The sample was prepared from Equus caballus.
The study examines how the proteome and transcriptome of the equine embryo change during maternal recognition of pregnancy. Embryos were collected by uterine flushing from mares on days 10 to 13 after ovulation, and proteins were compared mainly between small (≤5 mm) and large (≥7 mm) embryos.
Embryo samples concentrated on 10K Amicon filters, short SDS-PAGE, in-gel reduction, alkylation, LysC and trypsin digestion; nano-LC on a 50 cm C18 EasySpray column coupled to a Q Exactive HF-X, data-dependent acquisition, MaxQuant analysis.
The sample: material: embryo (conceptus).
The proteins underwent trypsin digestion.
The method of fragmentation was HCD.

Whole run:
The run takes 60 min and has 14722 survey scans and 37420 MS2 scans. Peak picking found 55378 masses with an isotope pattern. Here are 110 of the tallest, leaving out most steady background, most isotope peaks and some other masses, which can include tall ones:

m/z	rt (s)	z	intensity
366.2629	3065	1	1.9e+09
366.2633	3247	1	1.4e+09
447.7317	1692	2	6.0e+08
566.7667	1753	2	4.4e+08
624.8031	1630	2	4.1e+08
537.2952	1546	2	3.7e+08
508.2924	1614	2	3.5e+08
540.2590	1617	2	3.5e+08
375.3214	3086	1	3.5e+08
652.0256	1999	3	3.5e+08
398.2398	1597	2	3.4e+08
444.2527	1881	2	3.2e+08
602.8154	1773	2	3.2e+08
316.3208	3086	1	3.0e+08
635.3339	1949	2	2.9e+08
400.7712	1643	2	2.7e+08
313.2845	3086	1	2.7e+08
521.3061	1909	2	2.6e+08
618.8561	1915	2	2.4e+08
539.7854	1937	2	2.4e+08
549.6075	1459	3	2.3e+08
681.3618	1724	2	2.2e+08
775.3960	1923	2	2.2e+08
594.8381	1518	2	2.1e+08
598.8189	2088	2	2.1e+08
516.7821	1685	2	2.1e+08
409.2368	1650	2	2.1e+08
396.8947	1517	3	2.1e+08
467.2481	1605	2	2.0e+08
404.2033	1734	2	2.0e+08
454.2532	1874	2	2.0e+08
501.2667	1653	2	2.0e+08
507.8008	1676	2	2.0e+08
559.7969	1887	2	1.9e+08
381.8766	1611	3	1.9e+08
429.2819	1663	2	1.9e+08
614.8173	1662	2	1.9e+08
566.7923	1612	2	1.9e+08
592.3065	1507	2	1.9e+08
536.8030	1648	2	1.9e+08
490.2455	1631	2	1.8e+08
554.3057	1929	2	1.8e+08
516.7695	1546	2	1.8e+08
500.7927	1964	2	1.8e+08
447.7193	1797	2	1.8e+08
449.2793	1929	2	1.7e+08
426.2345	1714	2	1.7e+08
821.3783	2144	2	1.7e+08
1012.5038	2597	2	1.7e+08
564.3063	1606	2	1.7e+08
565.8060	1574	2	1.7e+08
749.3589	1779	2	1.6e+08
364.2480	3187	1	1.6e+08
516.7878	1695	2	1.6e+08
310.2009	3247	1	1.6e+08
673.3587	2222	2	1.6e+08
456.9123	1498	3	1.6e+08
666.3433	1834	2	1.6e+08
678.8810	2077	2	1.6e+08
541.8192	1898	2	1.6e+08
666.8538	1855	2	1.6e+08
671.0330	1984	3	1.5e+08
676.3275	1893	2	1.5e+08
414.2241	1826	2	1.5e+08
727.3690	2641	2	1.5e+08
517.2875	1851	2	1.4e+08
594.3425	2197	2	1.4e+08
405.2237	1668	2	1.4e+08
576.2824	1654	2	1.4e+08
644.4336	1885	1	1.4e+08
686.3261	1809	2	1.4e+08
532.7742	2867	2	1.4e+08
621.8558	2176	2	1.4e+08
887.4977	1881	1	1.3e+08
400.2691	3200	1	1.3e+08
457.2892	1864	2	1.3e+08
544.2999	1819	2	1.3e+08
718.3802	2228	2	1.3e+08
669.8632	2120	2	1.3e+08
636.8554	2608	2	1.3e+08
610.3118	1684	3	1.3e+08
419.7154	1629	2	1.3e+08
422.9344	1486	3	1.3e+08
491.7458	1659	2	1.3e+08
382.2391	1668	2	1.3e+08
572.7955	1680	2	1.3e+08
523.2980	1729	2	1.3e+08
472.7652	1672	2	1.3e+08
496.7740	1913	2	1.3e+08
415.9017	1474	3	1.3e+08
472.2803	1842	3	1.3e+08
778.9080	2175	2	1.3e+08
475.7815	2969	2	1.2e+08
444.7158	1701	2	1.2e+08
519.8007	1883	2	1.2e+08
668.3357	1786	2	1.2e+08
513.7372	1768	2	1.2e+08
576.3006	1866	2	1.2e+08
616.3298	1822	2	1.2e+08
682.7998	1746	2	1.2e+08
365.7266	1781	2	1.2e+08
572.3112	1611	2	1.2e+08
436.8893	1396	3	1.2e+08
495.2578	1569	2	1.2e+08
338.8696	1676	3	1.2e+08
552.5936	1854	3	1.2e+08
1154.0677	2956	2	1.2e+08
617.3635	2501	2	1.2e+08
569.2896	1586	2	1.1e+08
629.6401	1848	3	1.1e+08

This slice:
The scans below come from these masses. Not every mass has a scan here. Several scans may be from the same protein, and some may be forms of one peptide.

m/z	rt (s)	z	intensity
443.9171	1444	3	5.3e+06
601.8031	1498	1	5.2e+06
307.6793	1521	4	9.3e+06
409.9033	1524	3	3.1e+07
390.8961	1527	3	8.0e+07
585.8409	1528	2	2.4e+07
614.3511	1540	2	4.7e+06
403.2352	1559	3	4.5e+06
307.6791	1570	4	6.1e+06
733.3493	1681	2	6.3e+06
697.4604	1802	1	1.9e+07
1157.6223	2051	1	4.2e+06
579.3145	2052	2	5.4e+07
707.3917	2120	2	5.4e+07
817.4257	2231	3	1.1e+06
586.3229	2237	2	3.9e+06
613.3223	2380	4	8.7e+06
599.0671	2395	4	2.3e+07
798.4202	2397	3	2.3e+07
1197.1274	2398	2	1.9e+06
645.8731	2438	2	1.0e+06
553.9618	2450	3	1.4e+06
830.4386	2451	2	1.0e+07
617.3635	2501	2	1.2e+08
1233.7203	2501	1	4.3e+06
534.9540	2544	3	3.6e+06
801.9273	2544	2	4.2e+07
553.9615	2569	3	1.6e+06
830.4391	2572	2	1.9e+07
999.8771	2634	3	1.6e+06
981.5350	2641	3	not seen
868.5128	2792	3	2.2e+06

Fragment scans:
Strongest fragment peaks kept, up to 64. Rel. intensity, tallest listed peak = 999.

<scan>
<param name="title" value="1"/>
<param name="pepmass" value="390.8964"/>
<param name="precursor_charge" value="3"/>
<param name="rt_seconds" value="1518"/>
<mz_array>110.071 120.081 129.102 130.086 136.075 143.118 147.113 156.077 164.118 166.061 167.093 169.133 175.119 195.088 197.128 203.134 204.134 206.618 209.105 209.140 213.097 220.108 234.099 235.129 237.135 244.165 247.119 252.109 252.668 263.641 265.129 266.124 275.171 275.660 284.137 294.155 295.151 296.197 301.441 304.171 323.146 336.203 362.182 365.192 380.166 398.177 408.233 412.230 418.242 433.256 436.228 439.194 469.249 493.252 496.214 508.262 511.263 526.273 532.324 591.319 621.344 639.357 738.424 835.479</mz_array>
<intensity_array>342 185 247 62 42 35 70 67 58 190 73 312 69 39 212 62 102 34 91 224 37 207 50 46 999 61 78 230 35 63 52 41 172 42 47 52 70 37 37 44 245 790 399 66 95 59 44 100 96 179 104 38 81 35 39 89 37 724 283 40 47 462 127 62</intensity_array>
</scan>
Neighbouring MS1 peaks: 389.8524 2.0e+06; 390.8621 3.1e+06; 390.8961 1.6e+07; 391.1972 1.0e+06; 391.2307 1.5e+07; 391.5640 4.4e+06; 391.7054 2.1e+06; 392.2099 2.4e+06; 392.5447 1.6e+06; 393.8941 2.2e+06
Ions assigned:
y1: 147.113
y2: 204.134
y3: 275.171
y4: 412.230
y4++: 206.618
y5: 469.249
y5++: 235.129
y6: 526.273
y6++: 263.641
y7: 639.357
y8: 738.424
y9: 835.479
y9++: 418.242
b2: 237.135
b3: 336.203
b4: 433.256
b5: 532.324
y1-H2O: 129.102
y1-NH3: 130.086
a2: 209.140
int. GH-CO: 167.093
int. VP-CO: 169.133
int. GH: 195.088
int. VP: 197.128
int. HA: 209.105
int. GGH: 252.109
int. GHA: 266.124
int. VPV: 296.197
int. GGHA: 323.146
int. IGGH: 365.192
H immonium: 110.071
Putative peptide: VHVPVIGGHAGK
Posterior probability: 99%
From: Malate dehydrogenase (MDH2, F6TYW4)

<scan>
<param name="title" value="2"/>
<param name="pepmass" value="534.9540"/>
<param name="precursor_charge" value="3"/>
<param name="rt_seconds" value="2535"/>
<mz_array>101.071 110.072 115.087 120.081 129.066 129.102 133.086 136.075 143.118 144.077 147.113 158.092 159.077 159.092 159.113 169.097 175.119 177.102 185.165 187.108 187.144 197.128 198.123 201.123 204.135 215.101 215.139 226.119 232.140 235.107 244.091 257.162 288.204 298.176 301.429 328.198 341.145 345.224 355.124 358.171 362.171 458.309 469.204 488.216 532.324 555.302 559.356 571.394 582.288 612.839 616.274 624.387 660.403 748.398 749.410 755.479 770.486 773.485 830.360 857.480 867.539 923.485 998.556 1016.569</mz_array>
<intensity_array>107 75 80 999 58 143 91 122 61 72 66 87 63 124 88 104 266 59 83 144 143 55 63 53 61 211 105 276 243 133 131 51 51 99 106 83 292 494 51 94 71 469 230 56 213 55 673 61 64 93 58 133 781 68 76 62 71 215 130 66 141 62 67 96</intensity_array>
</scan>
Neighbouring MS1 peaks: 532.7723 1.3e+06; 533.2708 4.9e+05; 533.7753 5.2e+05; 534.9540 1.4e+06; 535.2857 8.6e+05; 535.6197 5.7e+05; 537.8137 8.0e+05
Ions assigned:
y1: 175.119
y2: 232.140
y3: 345.224
y4: 458.309
y5: 559.356
y6: 660.403
y7: 773.485
y9: 1016.569
b2: 215.101
b3: 362.171
b7: 830.360
y1-NH3: 158.092
y3-NH3: 328.198
y7-H2O: 755.479
y9-H2O: 998.556
y11-NH3++: 612.839
a2: 187.108
int. LT-CO: 187.144
int. LT-H2O: 197.128
int. PQ-CO: 198.123
int. LT: 215.139
int. PQ: 226.119
int. QD: 244.091
int. PQD: 341.145
int. PQDQ: 469.204
int. DFPQ: 488.216
int. PQDQL: 582.288
Q immonium: 101.071
F immonium: 120.081
Putative peptide: VDFPQDQLTTLIGR
Posterior probability: 99%
From: Malate dehydrogenase (MDH2, F6TYW4)

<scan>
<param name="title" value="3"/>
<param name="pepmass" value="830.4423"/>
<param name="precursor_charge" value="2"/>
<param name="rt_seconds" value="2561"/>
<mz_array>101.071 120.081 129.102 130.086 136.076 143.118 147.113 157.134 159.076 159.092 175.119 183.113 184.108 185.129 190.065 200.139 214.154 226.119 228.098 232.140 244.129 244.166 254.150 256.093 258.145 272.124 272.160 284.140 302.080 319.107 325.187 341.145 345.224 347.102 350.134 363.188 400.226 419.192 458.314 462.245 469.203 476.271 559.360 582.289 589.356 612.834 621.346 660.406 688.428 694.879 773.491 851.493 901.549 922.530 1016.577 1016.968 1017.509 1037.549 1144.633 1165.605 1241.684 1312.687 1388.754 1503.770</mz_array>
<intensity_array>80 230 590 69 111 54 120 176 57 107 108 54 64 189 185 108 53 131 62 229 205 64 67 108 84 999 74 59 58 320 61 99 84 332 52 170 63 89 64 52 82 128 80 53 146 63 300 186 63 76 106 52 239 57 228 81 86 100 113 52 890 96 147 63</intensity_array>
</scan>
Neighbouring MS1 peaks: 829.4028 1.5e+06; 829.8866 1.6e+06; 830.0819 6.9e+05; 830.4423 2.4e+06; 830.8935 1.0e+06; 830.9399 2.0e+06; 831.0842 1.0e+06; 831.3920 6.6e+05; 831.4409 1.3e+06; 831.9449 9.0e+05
Relative to scan 2, this peptide measures about 57.03 Da heavier. Shared peaks include that scan's y1, y2, y3, y4, y5, y6, y7 and y9. Moved by the same mass: scan 2's b2 to 272.124, b3 to 419.192.
Ions assigned:
y1: 175.119
y2: 232.140
y3: 345.224
y4: 458.314
y5: 559.360
y6: 660.406
y7: 773.491
y8: 901.549
y9: 1016.577
y10: 1144.633
y11: 1241.684
y11++: 621.346
y12: 1388.754
y12++: 694.879
y13: 1503.770
b2: 272.124
b3: 419.192
y11-NH3++: 612.834
a1: 129.102
a2: 244.129
int. PQ: 226.119
int. PQD: 341.145
int. PQDQ: 469.203
int. PQDQL: 582.289
Q immonium: 101.071
F immonium: 120.081
Putative peptide: [Carbamidomethyl]-VDFPQDQLTTLIGR
Posterior probability: 65%
Alternatives: VD[Carbamidomethyl]FPQDQLTTLIGR, probability 25%
These differ only in where the modification sits.
From: Malate dehydrogenase (MDH2, F6TYW4)

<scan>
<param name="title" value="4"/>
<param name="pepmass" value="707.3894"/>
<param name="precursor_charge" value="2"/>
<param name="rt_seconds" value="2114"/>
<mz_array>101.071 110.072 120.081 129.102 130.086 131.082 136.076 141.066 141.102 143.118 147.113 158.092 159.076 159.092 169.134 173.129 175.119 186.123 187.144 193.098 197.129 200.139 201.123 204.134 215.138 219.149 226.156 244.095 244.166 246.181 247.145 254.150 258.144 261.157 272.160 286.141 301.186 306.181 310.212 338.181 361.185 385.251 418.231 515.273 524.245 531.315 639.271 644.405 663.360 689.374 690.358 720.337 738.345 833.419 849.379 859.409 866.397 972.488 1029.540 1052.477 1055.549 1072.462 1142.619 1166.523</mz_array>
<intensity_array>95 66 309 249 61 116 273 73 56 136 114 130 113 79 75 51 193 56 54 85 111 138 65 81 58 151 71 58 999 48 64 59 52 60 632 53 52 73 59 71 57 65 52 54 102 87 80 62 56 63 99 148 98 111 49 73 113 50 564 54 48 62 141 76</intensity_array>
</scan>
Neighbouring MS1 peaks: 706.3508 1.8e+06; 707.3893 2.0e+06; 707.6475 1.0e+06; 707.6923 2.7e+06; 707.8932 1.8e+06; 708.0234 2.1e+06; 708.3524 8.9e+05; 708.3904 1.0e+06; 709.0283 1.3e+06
Ions assigned:
y1: 147.113
y2: 244.166
y6: 720.337
y7: 833.419
y9: 1029.540
y9++: 515.273
y10: 1142.619
b1: 159.076
b2: 272.160
y1-H2O: 129.102
y1-NH3: 130.086
y2-H2O: 226.156
b2-H2O: 254.150
a1: 131.082
int. PV-CO: 169.134
int. IS-CO: 173.129
int. PV: 197.129
int. IS: 201.123
int. IPV: 310.212
Q immonium: 101.071
Putative peptide: [Carbamidomethyl]-TIIPVISQC[Carbamidomethyl]TPK
Posterior probability: 80%
From: Malate dehydrogenase (MDH2, F6TYW4), if the peptide is right

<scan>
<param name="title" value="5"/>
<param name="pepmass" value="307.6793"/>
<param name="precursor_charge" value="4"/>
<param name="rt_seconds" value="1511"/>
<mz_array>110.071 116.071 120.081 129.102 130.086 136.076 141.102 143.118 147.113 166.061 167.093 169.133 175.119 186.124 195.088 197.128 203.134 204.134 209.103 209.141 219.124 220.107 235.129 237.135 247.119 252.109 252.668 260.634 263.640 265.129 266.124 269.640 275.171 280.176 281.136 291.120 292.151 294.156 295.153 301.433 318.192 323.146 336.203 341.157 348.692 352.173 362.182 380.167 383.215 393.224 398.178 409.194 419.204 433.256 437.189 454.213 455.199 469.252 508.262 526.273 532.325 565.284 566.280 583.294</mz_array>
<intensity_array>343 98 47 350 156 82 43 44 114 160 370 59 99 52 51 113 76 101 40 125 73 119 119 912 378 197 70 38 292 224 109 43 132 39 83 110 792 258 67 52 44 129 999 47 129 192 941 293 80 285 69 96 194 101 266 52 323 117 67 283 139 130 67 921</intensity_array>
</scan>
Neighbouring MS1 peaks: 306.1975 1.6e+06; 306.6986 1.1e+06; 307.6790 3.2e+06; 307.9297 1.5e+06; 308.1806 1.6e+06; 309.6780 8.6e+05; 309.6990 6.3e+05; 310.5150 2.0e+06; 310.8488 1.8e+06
Against scan 1, the neutral mass is about 57.02 Da heavier. The peaks in common include scan 1's b2, b3, b4, b5, y1, y2 and y3. Moved by the same mass, divided by the ion's charge: that scan's y4 to 469.252, y4++ to 235.129, y5 to 526.273, y5++ to 263.640, y6 to 583.294.
Ions assigned:
y1: 147.113
y2: 204.134
y3: 275.171
y4: 469.252
y4++: 235.129
y5: 526.273
y5++: 263.640
y6: 583.294
y6++: 292.151
y7++: 348.692
b2: 237.135
b3: 336.203
b4: 433.256
b5: 532.325
y1-H2O: 129.102
y1-NH3: 130.086
y2-H2O: 186.124
b2-H2O: 219.124
b3-H2O: 318.192
a2: 209.141
int. VP-CO: 169.133
int. VP: 197.128
int. GH[Carbamidomethyl]: 252.109
int. H[Carbamidomethyl]A: 266.124
int. GH[Carbamidomethyl]A: 323.146
int. GGH[Carbamidomethyl]A: 380.167
H immonium: 110.071
Putative peptide: VHVPVIGGH[Carbamidomethyl]AGK
Posterior probability: 90%
From: Malate dehydrogenase (MDH2, F6TYW4)

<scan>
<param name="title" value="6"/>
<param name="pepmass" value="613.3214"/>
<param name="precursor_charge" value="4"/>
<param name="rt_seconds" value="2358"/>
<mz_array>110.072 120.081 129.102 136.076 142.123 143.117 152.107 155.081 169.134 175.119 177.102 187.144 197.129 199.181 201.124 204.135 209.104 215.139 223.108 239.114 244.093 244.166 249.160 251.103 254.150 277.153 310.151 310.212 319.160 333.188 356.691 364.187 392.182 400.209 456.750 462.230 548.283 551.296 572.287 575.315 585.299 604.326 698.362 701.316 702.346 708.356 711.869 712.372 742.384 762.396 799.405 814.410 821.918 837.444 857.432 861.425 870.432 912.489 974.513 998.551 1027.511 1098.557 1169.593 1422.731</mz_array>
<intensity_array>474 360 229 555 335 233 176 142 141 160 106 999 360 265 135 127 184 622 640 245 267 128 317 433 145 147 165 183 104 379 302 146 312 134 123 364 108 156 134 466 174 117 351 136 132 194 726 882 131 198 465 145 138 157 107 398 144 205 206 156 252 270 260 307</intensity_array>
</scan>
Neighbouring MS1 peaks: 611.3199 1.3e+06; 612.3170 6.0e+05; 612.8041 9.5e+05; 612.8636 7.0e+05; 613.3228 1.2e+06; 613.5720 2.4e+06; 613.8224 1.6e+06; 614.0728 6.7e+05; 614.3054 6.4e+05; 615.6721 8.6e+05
Ions assigned:
y1: 175.119
y3: 462.230
y4: 575.315
y5: 712.372
y5++: 356.691
y6: 799.405
y6++: 400.209
y7: 912.489
y7++: 456.750
y8: 1027.511
y9: 1098.557
y10: 1169.593
y10++: 585.299
y13: 1422.731
y13++: 711.869
y14++: 762.396
y19+++: 708.356
b2: 215.139
y3-NH3++: 223.108
y15-H2O++: 821.918
y16-H2O++: 857.432
b2-H2O: 197.129
b3-H2O: 310.212
a2: 187.144
int. PG: 155.081
int. LS: 201.124
int. AH: 209.104
int. HT: 239.114
int. LY-CO: 249.160
int. PGV: 254.150
int. LY: 277.153
int. AHT: 310.151
int. LYD: 392.182
H immonium: 110.072
Y immonium: 136.076
Putative peptide: LTLYDIAHTPGVAADLSHIE[Carbamidomethyl]TR
Posterior probability: 50%
From: Malate dehydrogenase (MDH2, F6TYW4), if the peptide is right

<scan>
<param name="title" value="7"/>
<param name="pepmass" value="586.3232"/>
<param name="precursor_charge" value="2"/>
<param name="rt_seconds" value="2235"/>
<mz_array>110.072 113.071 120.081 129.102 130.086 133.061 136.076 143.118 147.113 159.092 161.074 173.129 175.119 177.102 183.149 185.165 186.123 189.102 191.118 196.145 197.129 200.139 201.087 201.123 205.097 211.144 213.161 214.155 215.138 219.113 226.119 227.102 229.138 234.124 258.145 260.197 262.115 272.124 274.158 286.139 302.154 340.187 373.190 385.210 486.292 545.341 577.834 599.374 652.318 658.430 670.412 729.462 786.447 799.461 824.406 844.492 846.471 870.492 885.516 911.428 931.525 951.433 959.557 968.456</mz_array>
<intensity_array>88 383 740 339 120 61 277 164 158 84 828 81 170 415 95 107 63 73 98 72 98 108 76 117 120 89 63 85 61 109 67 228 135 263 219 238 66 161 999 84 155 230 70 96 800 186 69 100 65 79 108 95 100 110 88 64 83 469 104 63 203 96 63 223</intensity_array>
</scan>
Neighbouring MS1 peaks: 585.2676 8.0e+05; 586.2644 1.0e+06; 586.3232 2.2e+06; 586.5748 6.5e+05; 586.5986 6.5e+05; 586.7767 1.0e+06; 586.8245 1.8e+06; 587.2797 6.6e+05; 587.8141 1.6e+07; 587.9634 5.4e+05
Ions assigned:
y1: 147.113
y2: 260.197
y4: 486.292
y5: 599.374
y6: 670.412
y7: 799.461
y8: 870.492
b2: 302.154
b3: 373.190
y1-H2O: 129.102
y1-NH3: 130.086
a1: 161.074
a2: 274.158
int. AEA: 272.124
int. LPE: 340.187
int. IAEA: 385.210
Putative peptide: [Carbamidomethyl]-MIAEALPELK
Posterior probability: 55%
Alternatives: M[Carbamidomethyl]IAEALPELK, probability 15%
These differ only in where the modification sits.
From: Malate dehydrogenase (MDH2, F6TYW4), if the peptide is right

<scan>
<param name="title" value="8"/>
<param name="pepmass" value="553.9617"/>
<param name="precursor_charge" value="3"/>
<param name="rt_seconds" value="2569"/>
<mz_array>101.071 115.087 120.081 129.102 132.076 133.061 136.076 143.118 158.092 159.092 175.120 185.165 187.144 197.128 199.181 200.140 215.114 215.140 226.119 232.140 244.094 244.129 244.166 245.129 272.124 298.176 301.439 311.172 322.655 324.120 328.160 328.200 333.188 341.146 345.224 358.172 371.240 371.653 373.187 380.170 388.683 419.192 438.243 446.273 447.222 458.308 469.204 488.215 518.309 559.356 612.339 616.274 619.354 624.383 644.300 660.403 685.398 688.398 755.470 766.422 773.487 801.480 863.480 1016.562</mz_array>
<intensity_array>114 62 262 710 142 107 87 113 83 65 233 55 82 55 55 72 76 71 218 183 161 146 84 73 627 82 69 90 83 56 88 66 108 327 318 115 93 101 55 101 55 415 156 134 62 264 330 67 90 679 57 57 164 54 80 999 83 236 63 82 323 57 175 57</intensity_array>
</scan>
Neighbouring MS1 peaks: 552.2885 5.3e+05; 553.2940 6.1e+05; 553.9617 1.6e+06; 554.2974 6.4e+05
Against scan 2, the neutral mass is about 57.02 Da heavier. Recurring here: that scan's y1, y2, y3, y4, y5, y6 and y7. Moved by the same mass: scan 2's b2 to 272.124, b3 to 419.192.
Ions assigned:
y1: 175.120
y2: 232.140
y3: 345.224
y4: 458.308
y5: 559.356
y6: 660.403
y7: 773.487
b2: 272.124
b3: 419.192
b5: 644.300
y1-NH3: 158.092
y2-NH3: 215.114
y3-NH3: 328.200
y7-H2O: 755.470
y11-H2O++: 612.339
a1: 129.102
a2: 244.129
int. LT-CO: 187.144
int. LT-H2O: 197.128
int. LT: 215.140
int. PQ: 226.119
int. QD: 244.094
int. FP: 245.129
int. PQD: 341.146
int. FPQ: 373.187
int. PQDQ: 469.204
int. DFPQ: 488.215
Q immonium: 101.071
F immonium: 120.081
Putative peptide: [Carbamidomethyl]-VDFPQDQLTTLIGR
Posterior probability: 60%
Alternatives: VD[Carbamidomethyl]FPQDQLTTLIGR, probability 10%
These differ only in where the modification sits.
From: Malate dehydrogenase (MDH2, F6TYW4), if the peptide is right

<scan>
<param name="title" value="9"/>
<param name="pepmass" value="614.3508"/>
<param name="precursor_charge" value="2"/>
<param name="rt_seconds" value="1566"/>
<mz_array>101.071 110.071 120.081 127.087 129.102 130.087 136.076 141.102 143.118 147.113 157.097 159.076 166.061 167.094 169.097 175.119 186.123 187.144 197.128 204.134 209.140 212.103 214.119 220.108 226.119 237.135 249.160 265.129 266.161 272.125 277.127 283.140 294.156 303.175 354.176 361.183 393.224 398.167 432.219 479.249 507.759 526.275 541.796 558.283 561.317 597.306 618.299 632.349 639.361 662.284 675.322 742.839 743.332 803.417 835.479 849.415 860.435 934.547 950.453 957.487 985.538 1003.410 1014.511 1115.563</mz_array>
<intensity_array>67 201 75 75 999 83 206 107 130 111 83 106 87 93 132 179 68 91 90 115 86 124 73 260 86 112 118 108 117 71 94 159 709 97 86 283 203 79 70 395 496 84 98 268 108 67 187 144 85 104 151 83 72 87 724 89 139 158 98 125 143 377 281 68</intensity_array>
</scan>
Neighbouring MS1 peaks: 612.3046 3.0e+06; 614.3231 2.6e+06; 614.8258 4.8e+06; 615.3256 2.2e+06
Compared with scan 1, the neutral mass is about 57.02 Da heavier. Shared peaks include that scan's y1, y2, y6, y7 and y9. Shifted by that mass: scan 1's b2 to 294.156, b3 to 393.224.
Ions assigned:
y1: 147.113
y2: 204.134
y6: 526.275
y7: 639.361
y9: 835.479
y10: 934.547
b1: 157.097
b2: 294.156
b3: 393.224
y1-NH3: 130.087
y2-H2O: 186.123
a1: 129.102
a2: 266.161
int. PVIGGH: 561.317
H immonium: 110.071
Putative peptide: [Carbamidomethyl]-VHVPVIGGHAGK
Posterior probability: 60%
Alternatives: VH[Carbamidomethyl]VPVIGGHAGK, probability 30%
These differ only in where the modification sits.
From: Malate dehydrogenase (MDH2, F6TYW4)

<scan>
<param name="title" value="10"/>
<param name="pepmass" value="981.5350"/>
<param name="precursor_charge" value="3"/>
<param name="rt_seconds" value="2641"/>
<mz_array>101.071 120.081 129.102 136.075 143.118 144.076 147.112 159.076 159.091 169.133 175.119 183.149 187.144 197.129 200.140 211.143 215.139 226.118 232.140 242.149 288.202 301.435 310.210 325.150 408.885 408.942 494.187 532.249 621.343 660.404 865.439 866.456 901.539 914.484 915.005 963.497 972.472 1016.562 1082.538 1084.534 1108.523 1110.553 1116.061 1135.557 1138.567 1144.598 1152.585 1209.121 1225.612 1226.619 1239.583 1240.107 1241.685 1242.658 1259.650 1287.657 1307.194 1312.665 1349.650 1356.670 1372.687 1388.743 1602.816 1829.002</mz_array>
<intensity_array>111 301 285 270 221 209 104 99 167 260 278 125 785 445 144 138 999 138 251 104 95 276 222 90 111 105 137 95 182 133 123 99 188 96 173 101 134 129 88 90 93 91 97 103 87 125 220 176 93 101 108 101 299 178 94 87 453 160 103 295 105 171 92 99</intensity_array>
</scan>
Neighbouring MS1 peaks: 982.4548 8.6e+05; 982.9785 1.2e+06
Ions assigned:
y1: 175.119
y2: 232.140
y6: 660.404
y8: 901.539
y9: 1016.562
y11: 1241.685
y11++: 621.343
y12: 1388.743
y16++: 914.484
y20++: 1152.585
y21++: 1209.121
y23++: 1307.194
b2: 215.139
b2-H2O: 197.129
b3-H2O: 310.210
a2: 187.144
int. IP-CO: 183.149
int. IP: 211.143
int. PQ: 226.118
int. QL: 242.149
Q immonium: 101.071
F immonium: 120.081
Putative peptide: TIIPVISQC[Carbamidomethyl]TPKVDFPQDQLTTLIGR with an M+2 precursor
Posterior probability: 90%
From: Malate dehydrogenase (MDH2, F6TYW4)

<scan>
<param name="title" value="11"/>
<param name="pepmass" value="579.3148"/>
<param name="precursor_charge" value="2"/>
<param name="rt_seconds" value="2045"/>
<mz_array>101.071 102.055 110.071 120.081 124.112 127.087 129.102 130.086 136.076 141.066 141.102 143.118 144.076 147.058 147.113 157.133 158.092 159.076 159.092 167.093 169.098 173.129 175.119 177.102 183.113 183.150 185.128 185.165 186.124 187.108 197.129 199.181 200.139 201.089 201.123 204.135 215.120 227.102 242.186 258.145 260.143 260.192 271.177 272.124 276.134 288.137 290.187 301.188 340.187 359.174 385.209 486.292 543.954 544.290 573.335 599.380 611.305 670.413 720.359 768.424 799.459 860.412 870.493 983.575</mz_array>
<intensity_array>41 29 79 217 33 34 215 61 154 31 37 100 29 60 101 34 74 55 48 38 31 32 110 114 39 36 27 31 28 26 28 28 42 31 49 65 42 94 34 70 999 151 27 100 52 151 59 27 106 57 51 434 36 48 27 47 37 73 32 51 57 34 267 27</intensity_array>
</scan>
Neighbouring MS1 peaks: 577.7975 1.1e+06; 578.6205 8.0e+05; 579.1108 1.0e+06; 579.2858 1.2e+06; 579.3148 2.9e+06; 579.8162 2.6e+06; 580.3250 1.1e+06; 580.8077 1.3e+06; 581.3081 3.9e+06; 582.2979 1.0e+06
Ions assigned:
y1: 147.113
y4: 486.292
y5: 599.380
y6: 670.413
y7: 799.459
y8: 870.493
y9: 983.575
b2: 288.137
b3: 359.174
y1-H2O: 129.102
y1-NH3: 130.086
y2-H2O: 242.186
a1: 147.058
a2: 260.143
int. IA-CO: 157.133
int. IA: 185.128
int. PE: 227.102
int. AEA: 272.124
int. LPE: 340.187
int. IAEA: 385.209
E immonium: 102.055
Putative peptide: [Carbamyl]-MIAEALPELK
Posterior probability: 90%
From: Malate dehydrogenase (MDH2, F6TYW4)

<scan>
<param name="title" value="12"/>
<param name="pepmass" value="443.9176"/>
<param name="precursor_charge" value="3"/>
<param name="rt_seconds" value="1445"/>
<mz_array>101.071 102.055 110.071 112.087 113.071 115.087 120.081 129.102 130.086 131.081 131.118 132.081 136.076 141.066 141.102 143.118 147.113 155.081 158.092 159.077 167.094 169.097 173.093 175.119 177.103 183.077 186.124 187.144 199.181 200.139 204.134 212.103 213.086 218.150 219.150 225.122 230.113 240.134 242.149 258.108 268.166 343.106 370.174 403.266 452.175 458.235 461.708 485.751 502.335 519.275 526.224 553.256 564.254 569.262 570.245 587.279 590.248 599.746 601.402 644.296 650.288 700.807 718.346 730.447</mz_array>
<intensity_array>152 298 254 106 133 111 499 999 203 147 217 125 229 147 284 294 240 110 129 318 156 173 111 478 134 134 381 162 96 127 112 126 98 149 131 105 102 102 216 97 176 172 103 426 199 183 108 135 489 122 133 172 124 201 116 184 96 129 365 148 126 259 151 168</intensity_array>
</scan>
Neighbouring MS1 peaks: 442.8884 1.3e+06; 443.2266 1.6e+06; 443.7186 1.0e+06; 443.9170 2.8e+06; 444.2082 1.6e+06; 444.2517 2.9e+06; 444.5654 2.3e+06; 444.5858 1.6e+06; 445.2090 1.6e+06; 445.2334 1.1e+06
Ions assigned:
y1: 147.113
y2: 218.150
y3: 403.266
y4: 502.335
y5: 601.402
y6: 730.447
b2: 242.149
y1-H2O: 129.102
y1-NH3: 130.086
y2-H2O: 200.139
b2-NH3: 225.122
Q immonium: 101.071
E immonium: 102.055
Putative peptide: IQEAGTEVVK[Carbamidomethyl]AK
Posterior probability: 90%
From: Malate dehydrogenase (MDH2, F6TYW4)

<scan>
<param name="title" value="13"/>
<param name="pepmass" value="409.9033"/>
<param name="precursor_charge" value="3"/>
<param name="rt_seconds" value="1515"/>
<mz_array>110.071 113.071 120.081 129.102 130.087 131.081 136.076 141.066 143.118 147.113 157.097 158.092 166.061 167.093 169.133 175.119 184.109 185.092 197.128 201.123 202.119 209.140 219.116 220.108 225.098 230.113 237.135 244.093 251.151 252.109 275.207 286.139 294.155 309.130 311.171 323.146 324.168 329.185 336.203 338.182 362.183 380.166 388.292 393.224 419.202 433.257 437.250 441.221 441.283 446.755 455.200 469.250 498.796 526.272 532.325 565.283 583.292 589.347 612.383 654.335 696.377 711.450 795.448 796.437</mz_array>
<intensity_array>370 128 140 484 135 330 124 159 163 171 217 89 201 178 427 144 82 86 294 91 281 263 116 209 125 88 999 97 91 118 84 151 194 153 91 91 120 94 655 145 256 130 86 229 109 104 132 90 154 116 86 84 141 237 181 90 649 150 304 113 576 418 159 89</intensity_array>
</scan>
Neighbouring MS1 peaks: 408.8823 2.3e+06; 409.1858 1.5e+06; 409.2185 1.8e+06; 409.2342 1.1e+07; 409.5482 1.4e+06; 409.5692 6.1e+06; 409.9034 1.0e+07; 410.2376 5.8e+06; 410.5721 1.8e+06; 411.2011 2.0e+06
The same neutral mass as scan 5, at another charge and at about the same time. Shared peaks include scan 5's b2, b3, b4, b5, y1, y4, y5 and y6.
Ions assigned:
y1: 147.113
y4: 469.250
y5: 526.272
y6: 583.292
y7: 696.377
y8: 795.448
y9++: 446.755
b2: 237.135
b3: 336.203
b4: 433.257
b5: 532.325
y1-H2O: 129.102
y1-NH3: 130.087
a2: 209.140
int. GGH[Carbamidomethyl]: 309.130
int. GH[Carbamidomethyl]A: 323.146
int. GGH[Carbamidomethyl]A: 380.166
H immonium: 110.071
Putative peptide: VHVPVIGGH[Carbamidomethyl]AGK
Posterior probability: 70%
From: Malate dehydrogenase (MDH2, F6TYW4), if the peptide is right

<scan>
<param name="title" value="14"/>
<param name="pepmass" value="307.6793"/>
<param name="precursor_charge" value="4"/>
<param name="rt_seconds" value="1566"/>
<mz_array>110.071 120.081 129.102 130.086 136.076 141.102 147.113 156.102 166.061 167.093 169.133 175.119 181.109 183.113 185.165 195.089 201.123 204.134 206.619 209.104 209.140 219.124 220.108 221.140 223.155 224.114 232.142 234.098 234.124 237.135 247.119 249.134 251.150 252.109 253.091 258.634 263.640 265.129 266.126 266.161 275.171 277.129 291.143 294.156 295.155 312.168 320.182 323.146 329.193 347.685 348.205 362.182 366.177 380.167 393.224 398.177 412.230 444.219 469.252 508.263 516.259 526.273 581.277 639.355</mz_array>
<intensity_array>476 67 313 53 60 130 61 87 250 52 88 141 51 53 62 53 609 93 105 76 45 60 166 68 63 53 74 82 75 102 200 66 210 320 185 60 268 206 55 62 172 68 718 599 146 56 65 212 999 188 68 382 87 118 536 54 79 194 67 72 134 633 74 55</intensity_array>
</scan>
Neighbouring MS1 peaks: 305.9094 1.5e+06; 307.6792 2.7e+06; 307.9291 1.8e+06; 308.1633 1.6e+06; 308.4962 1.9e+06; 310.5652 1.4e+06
Ions assigned:
y1: 147.113
y2: 204.134
y3: 275.171
y4: 412.230
y4++: 206.619
y5: 469.252
y6: 526.273
y6++: 263.640
y7: 639.355
y7++: 320.182
b2: 294.156
b3: 393.224
y1-H2O: 129.102
y1-NH3: 130.086
a2: 266.161
int. GGH: 252.109
int. GHA: 266.126
int. GGHA: 323.146
H immonium: 110.071
Putative peptide: VH[Carbamidomethyl]VPVIGGHAGK
Posterior probability: 45%
Alternatives: [Carbamidomethyl]-VHVPVIGGHAGK, probability 30%
These differ only in where the modification sits.
From: Malate dehydrogenase (MDH2, F6TYW4), if the peptide is right

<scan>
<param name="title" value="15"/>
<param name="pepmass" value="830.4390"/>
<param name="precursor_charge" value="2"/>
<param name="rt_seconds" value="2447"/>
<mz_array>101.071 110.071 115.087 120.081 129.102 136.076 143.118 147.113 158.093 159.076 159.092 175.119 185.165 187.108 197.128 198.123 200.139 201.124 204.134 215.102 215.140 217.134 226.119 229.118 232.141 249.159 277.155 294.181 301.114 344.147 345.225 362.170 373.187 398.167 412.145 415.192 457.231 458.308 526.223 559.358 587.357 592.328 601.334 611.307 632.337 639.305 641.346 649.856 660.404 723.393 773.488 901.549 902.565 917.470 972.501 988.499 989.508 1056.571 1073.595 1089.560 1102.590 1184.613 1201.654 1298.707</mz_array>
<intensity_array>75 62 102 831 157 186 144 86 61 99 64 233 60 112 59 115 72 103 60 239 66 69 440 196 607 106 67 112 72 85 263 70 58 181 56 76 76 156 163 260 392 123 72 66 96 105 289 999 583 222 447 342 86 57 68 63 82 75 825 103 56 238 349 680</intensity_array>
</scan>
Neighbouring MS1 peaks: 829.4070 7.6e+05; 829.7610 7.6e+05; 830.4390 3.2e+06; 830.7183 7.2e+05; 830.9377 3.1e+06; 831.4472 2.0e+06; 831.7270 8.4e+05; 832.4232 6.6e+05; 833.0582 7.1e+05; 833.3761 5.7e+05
Compared with scan 2, this peptide measures about 57.02 Da heavier. Recurring here: that scan's b3, y1, y2, y3, y4, y5, y6 and y7. Moved by the same mass: that scan's y9 to 1073.595.
Ions assigned:
y1: 175.119
y2: 232.141
y3: 345.225
y4: 458.308
y5: 559.358
y6: 660.404
y7: 773.488
y8: 901.549
y9: 1073.595
y10: 1201.654
y10++: 601.334
y11: 1298.707
y11++: 649.856
y12++: 723.393
b2: 215.102
b3: 362.170
y1-NH3: 158.093
y9-NH3: 1056.571
y10-H2O++: 592.328
y11-NH3++: 641.346
a2: 187.108
int. LT-H2O: 197.128
int. PQ-CO: 198.123
int. LT: 215.140
int. PQ: 226.119
int. QD[Carbamidomethyl]: 301.114
int. FPQ: 373.187
int. PQD[Carbamidomethyl]: 398.167
int. PQD[Carbamidomethyl]Q: 526.223
int. PQD[Carbamidomethyl]QL: 639.305
Q immonium: 101.071
F immonium: 120.081
Putative peptide: VDFPQD[Carbamidomethyl]QLTTLIGR
Posterior probability: 90%
From: Malate dehydrogenase (MDH2, F6TYW4)

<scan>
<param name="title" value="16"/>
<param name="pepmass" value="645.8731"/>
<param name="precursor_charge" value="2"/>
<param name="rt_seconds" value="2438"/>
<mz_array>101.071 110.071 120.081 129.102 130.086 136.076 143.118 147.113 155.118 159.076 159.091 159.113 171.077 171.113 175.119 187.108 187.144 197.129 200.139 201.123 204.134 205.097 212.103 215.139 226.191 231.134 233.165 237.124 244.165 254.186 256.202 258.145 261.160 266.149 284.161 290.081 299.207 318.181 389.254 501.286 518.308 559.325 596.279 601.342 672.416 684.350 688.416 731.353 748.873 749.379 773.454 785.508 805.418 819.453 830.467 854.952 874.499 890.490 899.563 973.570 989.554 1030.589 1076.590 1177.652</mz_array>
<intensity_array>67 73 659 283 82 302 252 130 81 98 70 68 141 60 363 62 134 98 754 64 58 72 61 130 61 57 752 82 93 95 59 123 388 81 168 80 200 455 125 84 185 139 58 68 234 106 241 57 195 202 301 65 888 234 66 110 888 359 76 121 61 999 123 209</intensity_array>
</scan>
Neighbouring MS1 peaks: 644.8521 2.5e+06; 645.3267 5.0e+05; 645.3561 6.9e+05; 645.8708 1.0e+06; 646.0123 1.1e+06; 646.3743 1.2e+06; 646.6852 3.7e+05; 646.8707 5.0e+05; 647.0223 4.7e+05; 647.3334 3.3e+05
Ions assigned:
y1: 175.119
y4: 559.325
y6: 773.454
y7: 874.499
y8: 973.570
y9: 1030.589
y10: 1177.652
b2: 261.160
b3: 318.181
a2: 233.165
int. TL-CO: 187.144
int. TL-H2O: 197.129
int. VT: 201.123
int. FG: 205.097
int. TL: 215.139
int. GVT: 258.145
F immonium: 120.081
Putative peptide: IFGVTTLD[Carbamidomethyl]IVR
Posterior probability: 70%
From: Malate dehydrogenase (MDH2, F6TYW4), if the peptide is right

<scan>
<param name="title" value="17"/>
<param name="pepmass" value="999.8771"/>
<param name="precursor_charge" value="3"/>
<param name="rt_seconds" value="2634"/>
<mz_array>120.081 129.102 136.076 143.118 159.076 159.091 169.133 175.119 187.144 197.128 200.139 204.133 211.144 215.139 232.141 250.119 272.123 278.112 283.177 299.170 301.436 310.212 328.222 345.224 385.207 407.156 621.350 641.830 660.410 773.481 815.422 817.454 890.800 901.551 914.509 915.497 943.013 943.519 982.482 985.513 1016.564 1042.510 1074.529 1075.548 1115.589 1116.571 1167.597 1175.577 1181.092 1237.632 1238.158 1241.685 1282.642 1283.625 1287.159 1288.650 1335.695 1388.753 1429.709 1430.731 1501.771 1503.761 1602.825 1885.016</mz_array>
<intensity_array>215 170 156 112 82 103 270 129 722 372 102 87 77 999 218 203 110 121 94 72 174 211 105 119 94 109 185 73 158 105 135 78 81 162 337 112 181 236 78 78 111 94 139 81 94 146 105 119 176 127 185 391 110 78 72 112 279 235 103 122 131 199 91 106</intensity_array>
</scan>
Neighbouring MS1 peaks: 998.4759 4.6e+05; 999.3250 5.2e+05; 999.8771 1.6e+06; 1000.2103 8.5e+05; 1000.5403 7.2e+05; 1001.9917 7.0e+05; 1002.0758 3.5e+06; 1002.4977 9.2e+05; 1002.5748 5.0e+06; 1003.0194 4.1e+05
Compared with scan 15, this peptide measures about 1337.75 Da heavier. Recurring here: that scan's y1, y2, y3, y6, y7 and y8.
Ions assigned:
y1: 175.119
y2: 232.141
y3: 345.224
y6: 660.410
y7: 773.481
y8: 901.551
y9: 1016.564
y11: 1241.685
y11++: 621.350
y12: 1388.753
y13: 1503.761
y14: 1602.825
y16: 1885.016
y16++: 943.013
y20++: 1181.092
y21++: 1237.632
y22++: 1287.159
y23++: 1335.695
y23+++: 890.800
b2: 215.139
b3: 328.222
b2-H2O: 197.128
b3-H2O: 310.212
a2: 187.144
int. IP: 211.144
int. PK[Carbamidomethyl]: 283.177
F immonium: 120.081
y16++ M+1: 943.519
Putative peptide: TIIPVISQC[Carbamidomethyl]TPK[Carbamidomethyl]VDFPQDQLTTLIGR
Posterior probability: 65%
Alternatives: TIIPVISQC[Carbamidomethyl]TPKVD[Carbamidomethyl]FPQDQLTTLIGR, probability 5%
These differ only in where the modification sits.
From: Malate dehydrogenase (MDH2, F6TYW4), if the peptide is right

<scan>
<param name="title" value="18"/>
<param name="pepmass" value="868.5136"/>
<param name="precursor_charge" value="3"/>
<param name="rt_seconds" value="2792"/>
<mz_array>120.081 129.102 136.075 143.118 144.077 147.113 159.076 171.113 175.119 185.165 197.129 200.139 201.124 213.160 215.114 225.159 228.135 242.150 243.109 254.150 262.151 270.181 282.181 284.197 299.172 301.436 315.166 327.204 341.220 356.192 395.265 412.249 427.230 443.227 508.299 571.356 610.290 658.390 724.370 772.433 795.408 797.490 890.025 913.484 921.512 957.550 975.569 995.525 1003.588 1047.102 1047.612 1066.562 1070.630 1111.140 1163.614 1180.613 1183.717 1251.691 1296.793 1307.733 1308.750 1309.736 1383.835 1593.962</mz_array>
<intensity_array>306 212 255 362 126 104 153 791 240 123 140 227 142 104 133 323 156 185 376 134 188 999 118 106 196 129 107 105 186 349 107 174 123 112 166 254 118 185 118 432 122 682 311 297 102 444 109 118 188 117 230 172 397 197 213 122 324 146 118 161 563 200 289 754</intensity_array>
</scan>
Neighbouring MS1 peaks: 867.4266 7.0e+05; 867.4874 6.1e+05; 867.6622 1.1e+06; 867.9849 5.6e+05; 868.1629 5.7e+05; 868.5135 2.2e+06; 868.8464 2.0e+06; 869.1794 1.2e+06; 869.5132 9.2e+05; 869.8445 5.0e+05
Ions assigned:
y1: 175.119
y2: 262.151
y5: 571.356
y6: 658.390
y7: 772.433
y8: 957.550
y9: 1070.630
y10: 1183.717
y11: 1296.793
y12: 1383.835
y14: 1593.962
y14++: 797.490
y16++: 890.025
y19++: 1003.588
y20++: 1047.102
y22++: 1111.140
b2: 171.113
b3: 270.181
b15: 1307.733
a2: 143.118
int. AS: 159.076
int. VL-CO: 185.165
int. LS: 201.124
int. VL: 213.160
int. GGI: 228.135
int. LGA: 242.150
int. AVL: 284.197
int. IGQ: 299.172
int. SGGI: 315.166
int. AVLG: 341.220
int. GIGQ: 356.192
y20++ M+1: 1047.612
Putative peptide: VAVLGASGGIGQPLSLLLK[Carbamidomethyl]NSPLVSR
Posterior probability: 90%
From: Malate dehydrogenase (MDH2, F6TYW4)

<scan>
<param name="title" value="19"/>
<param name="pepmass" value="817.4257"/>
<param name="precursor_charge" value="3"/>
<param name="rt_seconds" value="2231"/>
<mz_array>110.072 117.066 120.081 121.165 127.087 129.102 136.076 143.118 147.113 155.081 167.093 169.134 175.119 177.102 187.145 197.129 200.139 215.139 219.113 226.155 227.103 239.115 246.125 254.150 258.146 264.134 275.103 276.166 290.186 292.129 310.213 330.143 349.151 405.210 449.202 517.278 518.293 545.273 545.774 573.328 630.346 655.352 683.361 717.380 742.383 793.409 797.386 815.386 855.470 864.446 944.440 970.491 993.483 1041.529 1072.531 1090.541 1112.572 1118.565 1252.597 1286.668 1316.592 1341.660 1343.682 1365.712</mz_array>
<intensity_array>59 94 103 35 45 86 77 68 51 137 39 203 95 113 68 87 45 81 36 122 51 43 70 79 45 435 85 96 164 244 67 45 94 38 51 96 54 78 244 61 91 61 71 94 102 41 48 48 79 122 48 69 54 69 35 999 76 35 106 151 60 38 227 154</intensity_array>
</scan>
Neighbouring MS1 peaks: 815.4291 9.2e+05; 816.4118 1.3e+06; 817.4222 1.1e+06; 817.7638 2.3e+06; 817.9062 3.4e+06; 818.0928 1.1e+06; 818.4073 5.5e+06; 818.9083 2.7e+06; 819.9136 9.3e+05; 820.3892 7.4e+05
Ions assigned:
y1: 175.119
y2: 276.166
y3: 405.210
y4: 518.293
y5: 655.352
y6: 742.383
y7: 855.470
y8: 970.491
y9: 1041.529
y10: 1112.572
y13: 1365.712
y13++: 683.361
y20++: 1118.565
b2: 215.139
b2-H2O: 197.129
b3-H2O: 310.213
a2: 187.145
int. PGV: 254.150
H immonium: 110.072
Y immonium: 136.076
Putative peptide: LTLYDIAH[Carbamidomethyl]TPGVAADLSHIETR
Posterior probability: 45%
Alternatives: LTLYD[Carbamidomethyl]IAHTPGVAADLSHIETR, probability 30%
These differ only in where the modification sits.
From: Malate dehydrogenase (MDH2, F6TYW4), if the peptide is right

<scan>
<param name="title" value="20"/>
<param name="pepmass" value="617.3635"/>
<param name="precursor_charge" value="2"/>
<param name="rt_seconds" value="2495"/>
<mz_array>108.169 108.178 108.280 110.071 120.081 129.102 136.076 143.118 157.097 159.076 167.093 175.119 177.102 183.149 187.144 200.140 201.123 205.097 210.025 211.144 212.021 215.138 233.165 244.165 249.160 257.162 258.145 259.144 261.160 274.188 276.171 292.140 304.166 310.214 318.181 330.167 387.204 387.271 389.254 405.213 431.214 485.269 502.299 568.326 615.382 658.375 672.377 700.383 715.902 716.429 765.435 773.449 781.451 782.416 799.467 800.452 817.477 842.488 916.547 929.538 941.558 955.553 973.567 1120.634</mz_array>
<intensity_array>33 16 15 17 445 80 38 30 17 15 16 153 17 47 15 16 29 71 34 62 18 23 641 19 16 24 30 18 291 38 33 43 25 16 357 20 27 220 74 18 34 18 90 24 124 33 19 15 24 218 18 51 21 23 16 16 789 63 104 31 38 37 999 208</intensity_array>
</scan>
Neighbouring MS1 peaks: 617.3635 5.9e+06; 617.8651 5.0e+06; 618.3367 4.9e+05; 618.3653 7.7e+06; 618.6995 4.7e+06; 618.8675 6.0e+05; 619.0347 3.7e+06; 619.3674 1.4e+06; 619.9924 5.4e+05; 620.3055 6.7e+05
Ions assigned:
y1: 175.119
y2: 274.188
y3: 387.271
y4: 502.299
y5: 615.382
y6: 716.429
y7: 817.477
y8: 916.547
y9: 973.567
y10: 1120.634
b2: 261.160
b3: 318.181
y2-NH3: 257.162
y4-NH3: 485.269
y7-H2O: 799.467
y7-NH3: 800.452
y9-H2O: 955.553
a2: 233.165
int. GV-CO: 129.102
int. GV: 157.097
int. FG-CO: 177.102
int. TL-CO: 187.144
int. VT: 201.123
int. FG: 205.097
int. TL: 215.138
int. GVT: 258.145
int. FGV: 304.166
int. TLD: 330.167
int. FGVT: 405.213
int. TTLD: 431.214
F immonium: 120.081
Putative peptide: IFGVTTLDIVR
Posterior probability: 99%
From: Malate dehydrogenase (MDH2, F6TYW4)

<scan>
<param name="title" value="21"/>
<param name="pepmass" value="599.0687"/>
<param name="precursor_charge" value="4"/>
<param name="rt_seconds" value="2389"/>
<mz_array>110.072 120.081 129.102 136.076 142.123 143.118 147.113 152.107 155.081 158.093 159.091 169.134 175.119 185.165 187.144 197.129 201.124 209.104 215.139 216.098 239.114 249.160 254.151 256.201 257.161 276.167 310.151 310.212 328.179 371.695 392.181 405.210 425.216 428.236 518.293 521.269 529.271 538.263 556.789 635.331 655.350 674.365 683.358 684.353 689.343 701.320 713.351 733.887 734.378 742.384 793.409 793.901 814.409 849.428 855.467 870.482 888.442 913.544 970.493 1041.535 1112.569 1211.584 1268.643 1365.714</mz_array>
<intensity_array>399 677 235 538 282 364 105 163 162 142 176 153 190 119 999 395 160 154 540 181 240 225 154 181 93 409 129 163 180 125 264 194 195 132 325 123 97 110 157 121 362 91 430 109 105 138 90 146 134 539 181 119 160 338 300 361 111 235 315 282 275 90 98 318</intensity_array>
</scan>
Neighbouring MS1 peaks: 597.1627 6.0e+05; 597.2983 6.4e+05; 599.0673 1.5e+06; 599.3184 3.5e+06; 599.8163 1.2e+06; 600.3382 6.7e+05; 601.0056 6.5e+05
Ions assigned:
y1: 175.119
y2: 276.167
y3: 405.210
y4: 518.293
y5: 655.350
y5++: 328.179
y6: 742.384
y6++: 371.695
y7: 855.467
y7++: 428.236
y8: 970.493
y9: 1041.535
y9++: 521.269
y10: 1112.569
y10++: 556.789
y13: 1365.714
y13++: 683.358
y14++: 733.887
y19+++: 689.343
b2: 215.139
y1-NH3: 158.093
y15-H2O++: 793.409
y15-NH3++: 793.901
b2-H2O: 197.129
b3-H2O: 310.212
a2: 187.144
int. PG: 155.081
int. LS: 201.124
int. AH: 209.104
int. HT: 239.114
int. PGV: 254.151
int. AHT: 310.151
int. LYD: 392.181
H immonium: 110.072
Y immonium: 136.076
Putative peptide: LTLYDIAHTPGVAADLSHIETR
Posterior probability: 99%
From: Malate dehydrogenase (MDH2, F6TYW4)

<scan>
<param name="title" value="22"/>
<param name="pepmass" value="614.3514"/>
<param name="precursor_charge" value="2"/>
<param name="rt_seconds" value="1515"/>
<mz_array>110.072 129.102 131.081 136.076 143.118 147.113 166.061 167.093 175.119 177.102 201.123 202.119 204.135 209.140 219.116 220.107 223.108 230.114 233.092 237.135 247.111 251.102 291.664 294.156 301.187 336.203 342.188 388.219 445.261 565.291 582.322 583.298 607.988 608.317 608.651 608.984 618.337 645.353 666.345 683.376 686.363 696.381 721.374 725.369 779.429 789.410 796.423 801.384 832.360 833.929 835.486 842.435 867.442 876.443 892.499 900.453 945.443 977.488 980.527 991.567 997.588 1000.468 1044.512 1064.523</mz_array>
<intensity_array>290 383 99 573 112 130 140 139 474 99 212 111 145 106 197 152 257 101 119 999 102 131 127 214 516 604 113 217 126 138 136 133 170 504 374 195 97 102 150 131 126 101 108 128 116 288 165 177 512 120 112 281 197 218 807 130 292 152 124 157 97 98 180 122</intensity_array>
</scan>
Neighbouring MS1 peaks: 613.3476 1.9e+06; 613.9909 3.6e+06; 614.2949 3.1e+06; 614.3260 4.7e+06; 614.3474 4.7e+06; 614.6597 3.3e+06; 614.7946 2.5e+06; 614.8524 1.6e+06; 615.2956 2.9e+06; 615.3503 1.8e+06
Same neutral mass as scan 5, at another charge and at about the same time. Recurring here: that scan's b2, b3, y1, y2 and y6.
Ions assigned:
y1: 147.113
y2: 204.135
y6: 583.298
y7: 696.381
y9: 892.499
y10: 991.567
b2: 237.135
b3: 336.203
y1-H2O: 129.102
a2: 209.140
int. PVIGGH[Carbamidomethyl]: 618.337
H immonium: 110.072
Putative peptide: VHVPVIGGH[Carbamidomethyl]AGK
Posterior probability: 70%
From: Malate dehydrogenase (MDH2, F6TYW4), if the peptide is right

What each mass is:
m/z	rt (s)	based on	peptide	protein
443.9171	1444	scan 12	IQEAGTEVVK[Carbamidomethyl]AK	MDH2
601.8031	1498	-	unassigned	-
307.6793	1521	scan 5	VHVPVIGGH[Carbamidomethyl]AGK	MDH2
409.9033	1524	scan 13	VHVPVIGGH[Carbamidomethyl]AGK (uncertain)	MDH2, if the peptide is right
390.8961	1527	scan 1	VHVPVIGGHAGK	MDH2
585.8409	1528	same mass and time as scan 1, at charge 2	VHVPVIGGHAGK	MDH2
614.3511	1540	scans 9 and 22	VHVPVIGGH[Carbamidomethyl]AGK (uncertain)	MDH2, if the peptide is right
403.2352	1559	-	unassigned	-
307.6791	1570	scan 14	VH[Carbamidomethyl]VPVIGGHAGK (only a guess)	MDH2, if the peptide is right
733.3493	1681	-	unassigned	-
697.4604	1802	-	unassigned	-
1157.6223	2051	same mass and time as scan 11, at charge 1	[Carbamyl]-MIAEALPELK	MDH2
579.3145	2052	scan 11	[Carbamyl]-MIAEALPELK	MDH2
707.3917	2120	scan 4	[Carbamidomethyl]-TIIPVISQC[Carbamidomethyl]TPK (uncertain)	MDH2, if the peptide is right
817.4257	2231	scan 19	LTLYDIAH[Carbamidomethyl]TPGVAADLSHIETR (only a guess)	MDH2, if the peptide is right
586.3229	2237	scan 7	[Carbamidomethyl]-MIAEALPELK (uncertain)	MDH2, if the peptide is right
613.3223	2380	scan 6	LTLYDIAHTPGVAADLSHIE[Carbamidomethyl]TR (only a guess)	MDH2, if the peptide is right
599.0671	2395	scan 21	LTLYDIAHTPGVAADLSHIETR	MDH2
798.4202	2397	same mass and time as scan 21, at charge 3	LTLYDIAHTPGVAADLSHIETR	MDH2
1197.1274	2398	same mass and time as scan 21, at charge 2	LTLYDIAHTPGVAADLSHIETR	MDH2
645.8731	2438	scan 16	IFGVTTLD[Carbamidomethyl]IVR (uncertain)	MDH2, if the peptide is right
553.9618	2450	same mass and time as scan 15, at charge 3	VDFPQD[Carbamidomethyl]QLTTLIGR	MDH2
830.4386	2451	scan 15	VDFPQD[Carbamidomethyl]QLTTLIGR	MDH2
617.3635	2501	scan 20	IFGVTTLDIVR	MDH2
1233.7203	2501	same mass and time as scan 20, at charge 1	IFGVTTLDIVR	MDH2
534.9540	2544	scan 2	VDFPQDQLTTLIGR	MDH2
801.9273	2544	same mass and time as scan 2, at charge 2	VDFPQDQLTTLIGR	MDH2
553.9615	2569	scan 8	[Carbamidomethyl]-VDFPQDQLTTLIGR (uncertain)	MDH2, if the peptide is right
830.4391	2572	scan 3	[Carbamidomethyl]-VDFPQDQLTTLIGR (site uncertain)	MDH2
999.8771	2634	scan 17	TIIPVISQC[Carbamidomethyl]TPK[Carbamidomethyl]VDFPQDQLTTLIGR (uncertain)	MDH2, if the peptide is right
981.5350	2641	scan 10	TIIPVISQC[Carbamidomethyl]TPKVDFPQDQLTTLIGR with an M+2 precursor	MDH2
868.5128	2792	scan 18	VAVLGASGGIGQPLSLLLK[Carbamidomethyl]NSPLVSR	MDH2

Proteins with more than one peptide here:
- Scans 1, 2, 3, 5, 9, 10, 11, 12, 15, 18, 20 and 21: 8 peptides of Malate dehydrogenase (MDH2, F6TYW4). These scans cover residues 27-74, 166-176, 192-241 and 315-324 of its 338 residues. Scans 4, 6, 7, 8, 13, 14, 16, 17, 19 and 22 may belong here too.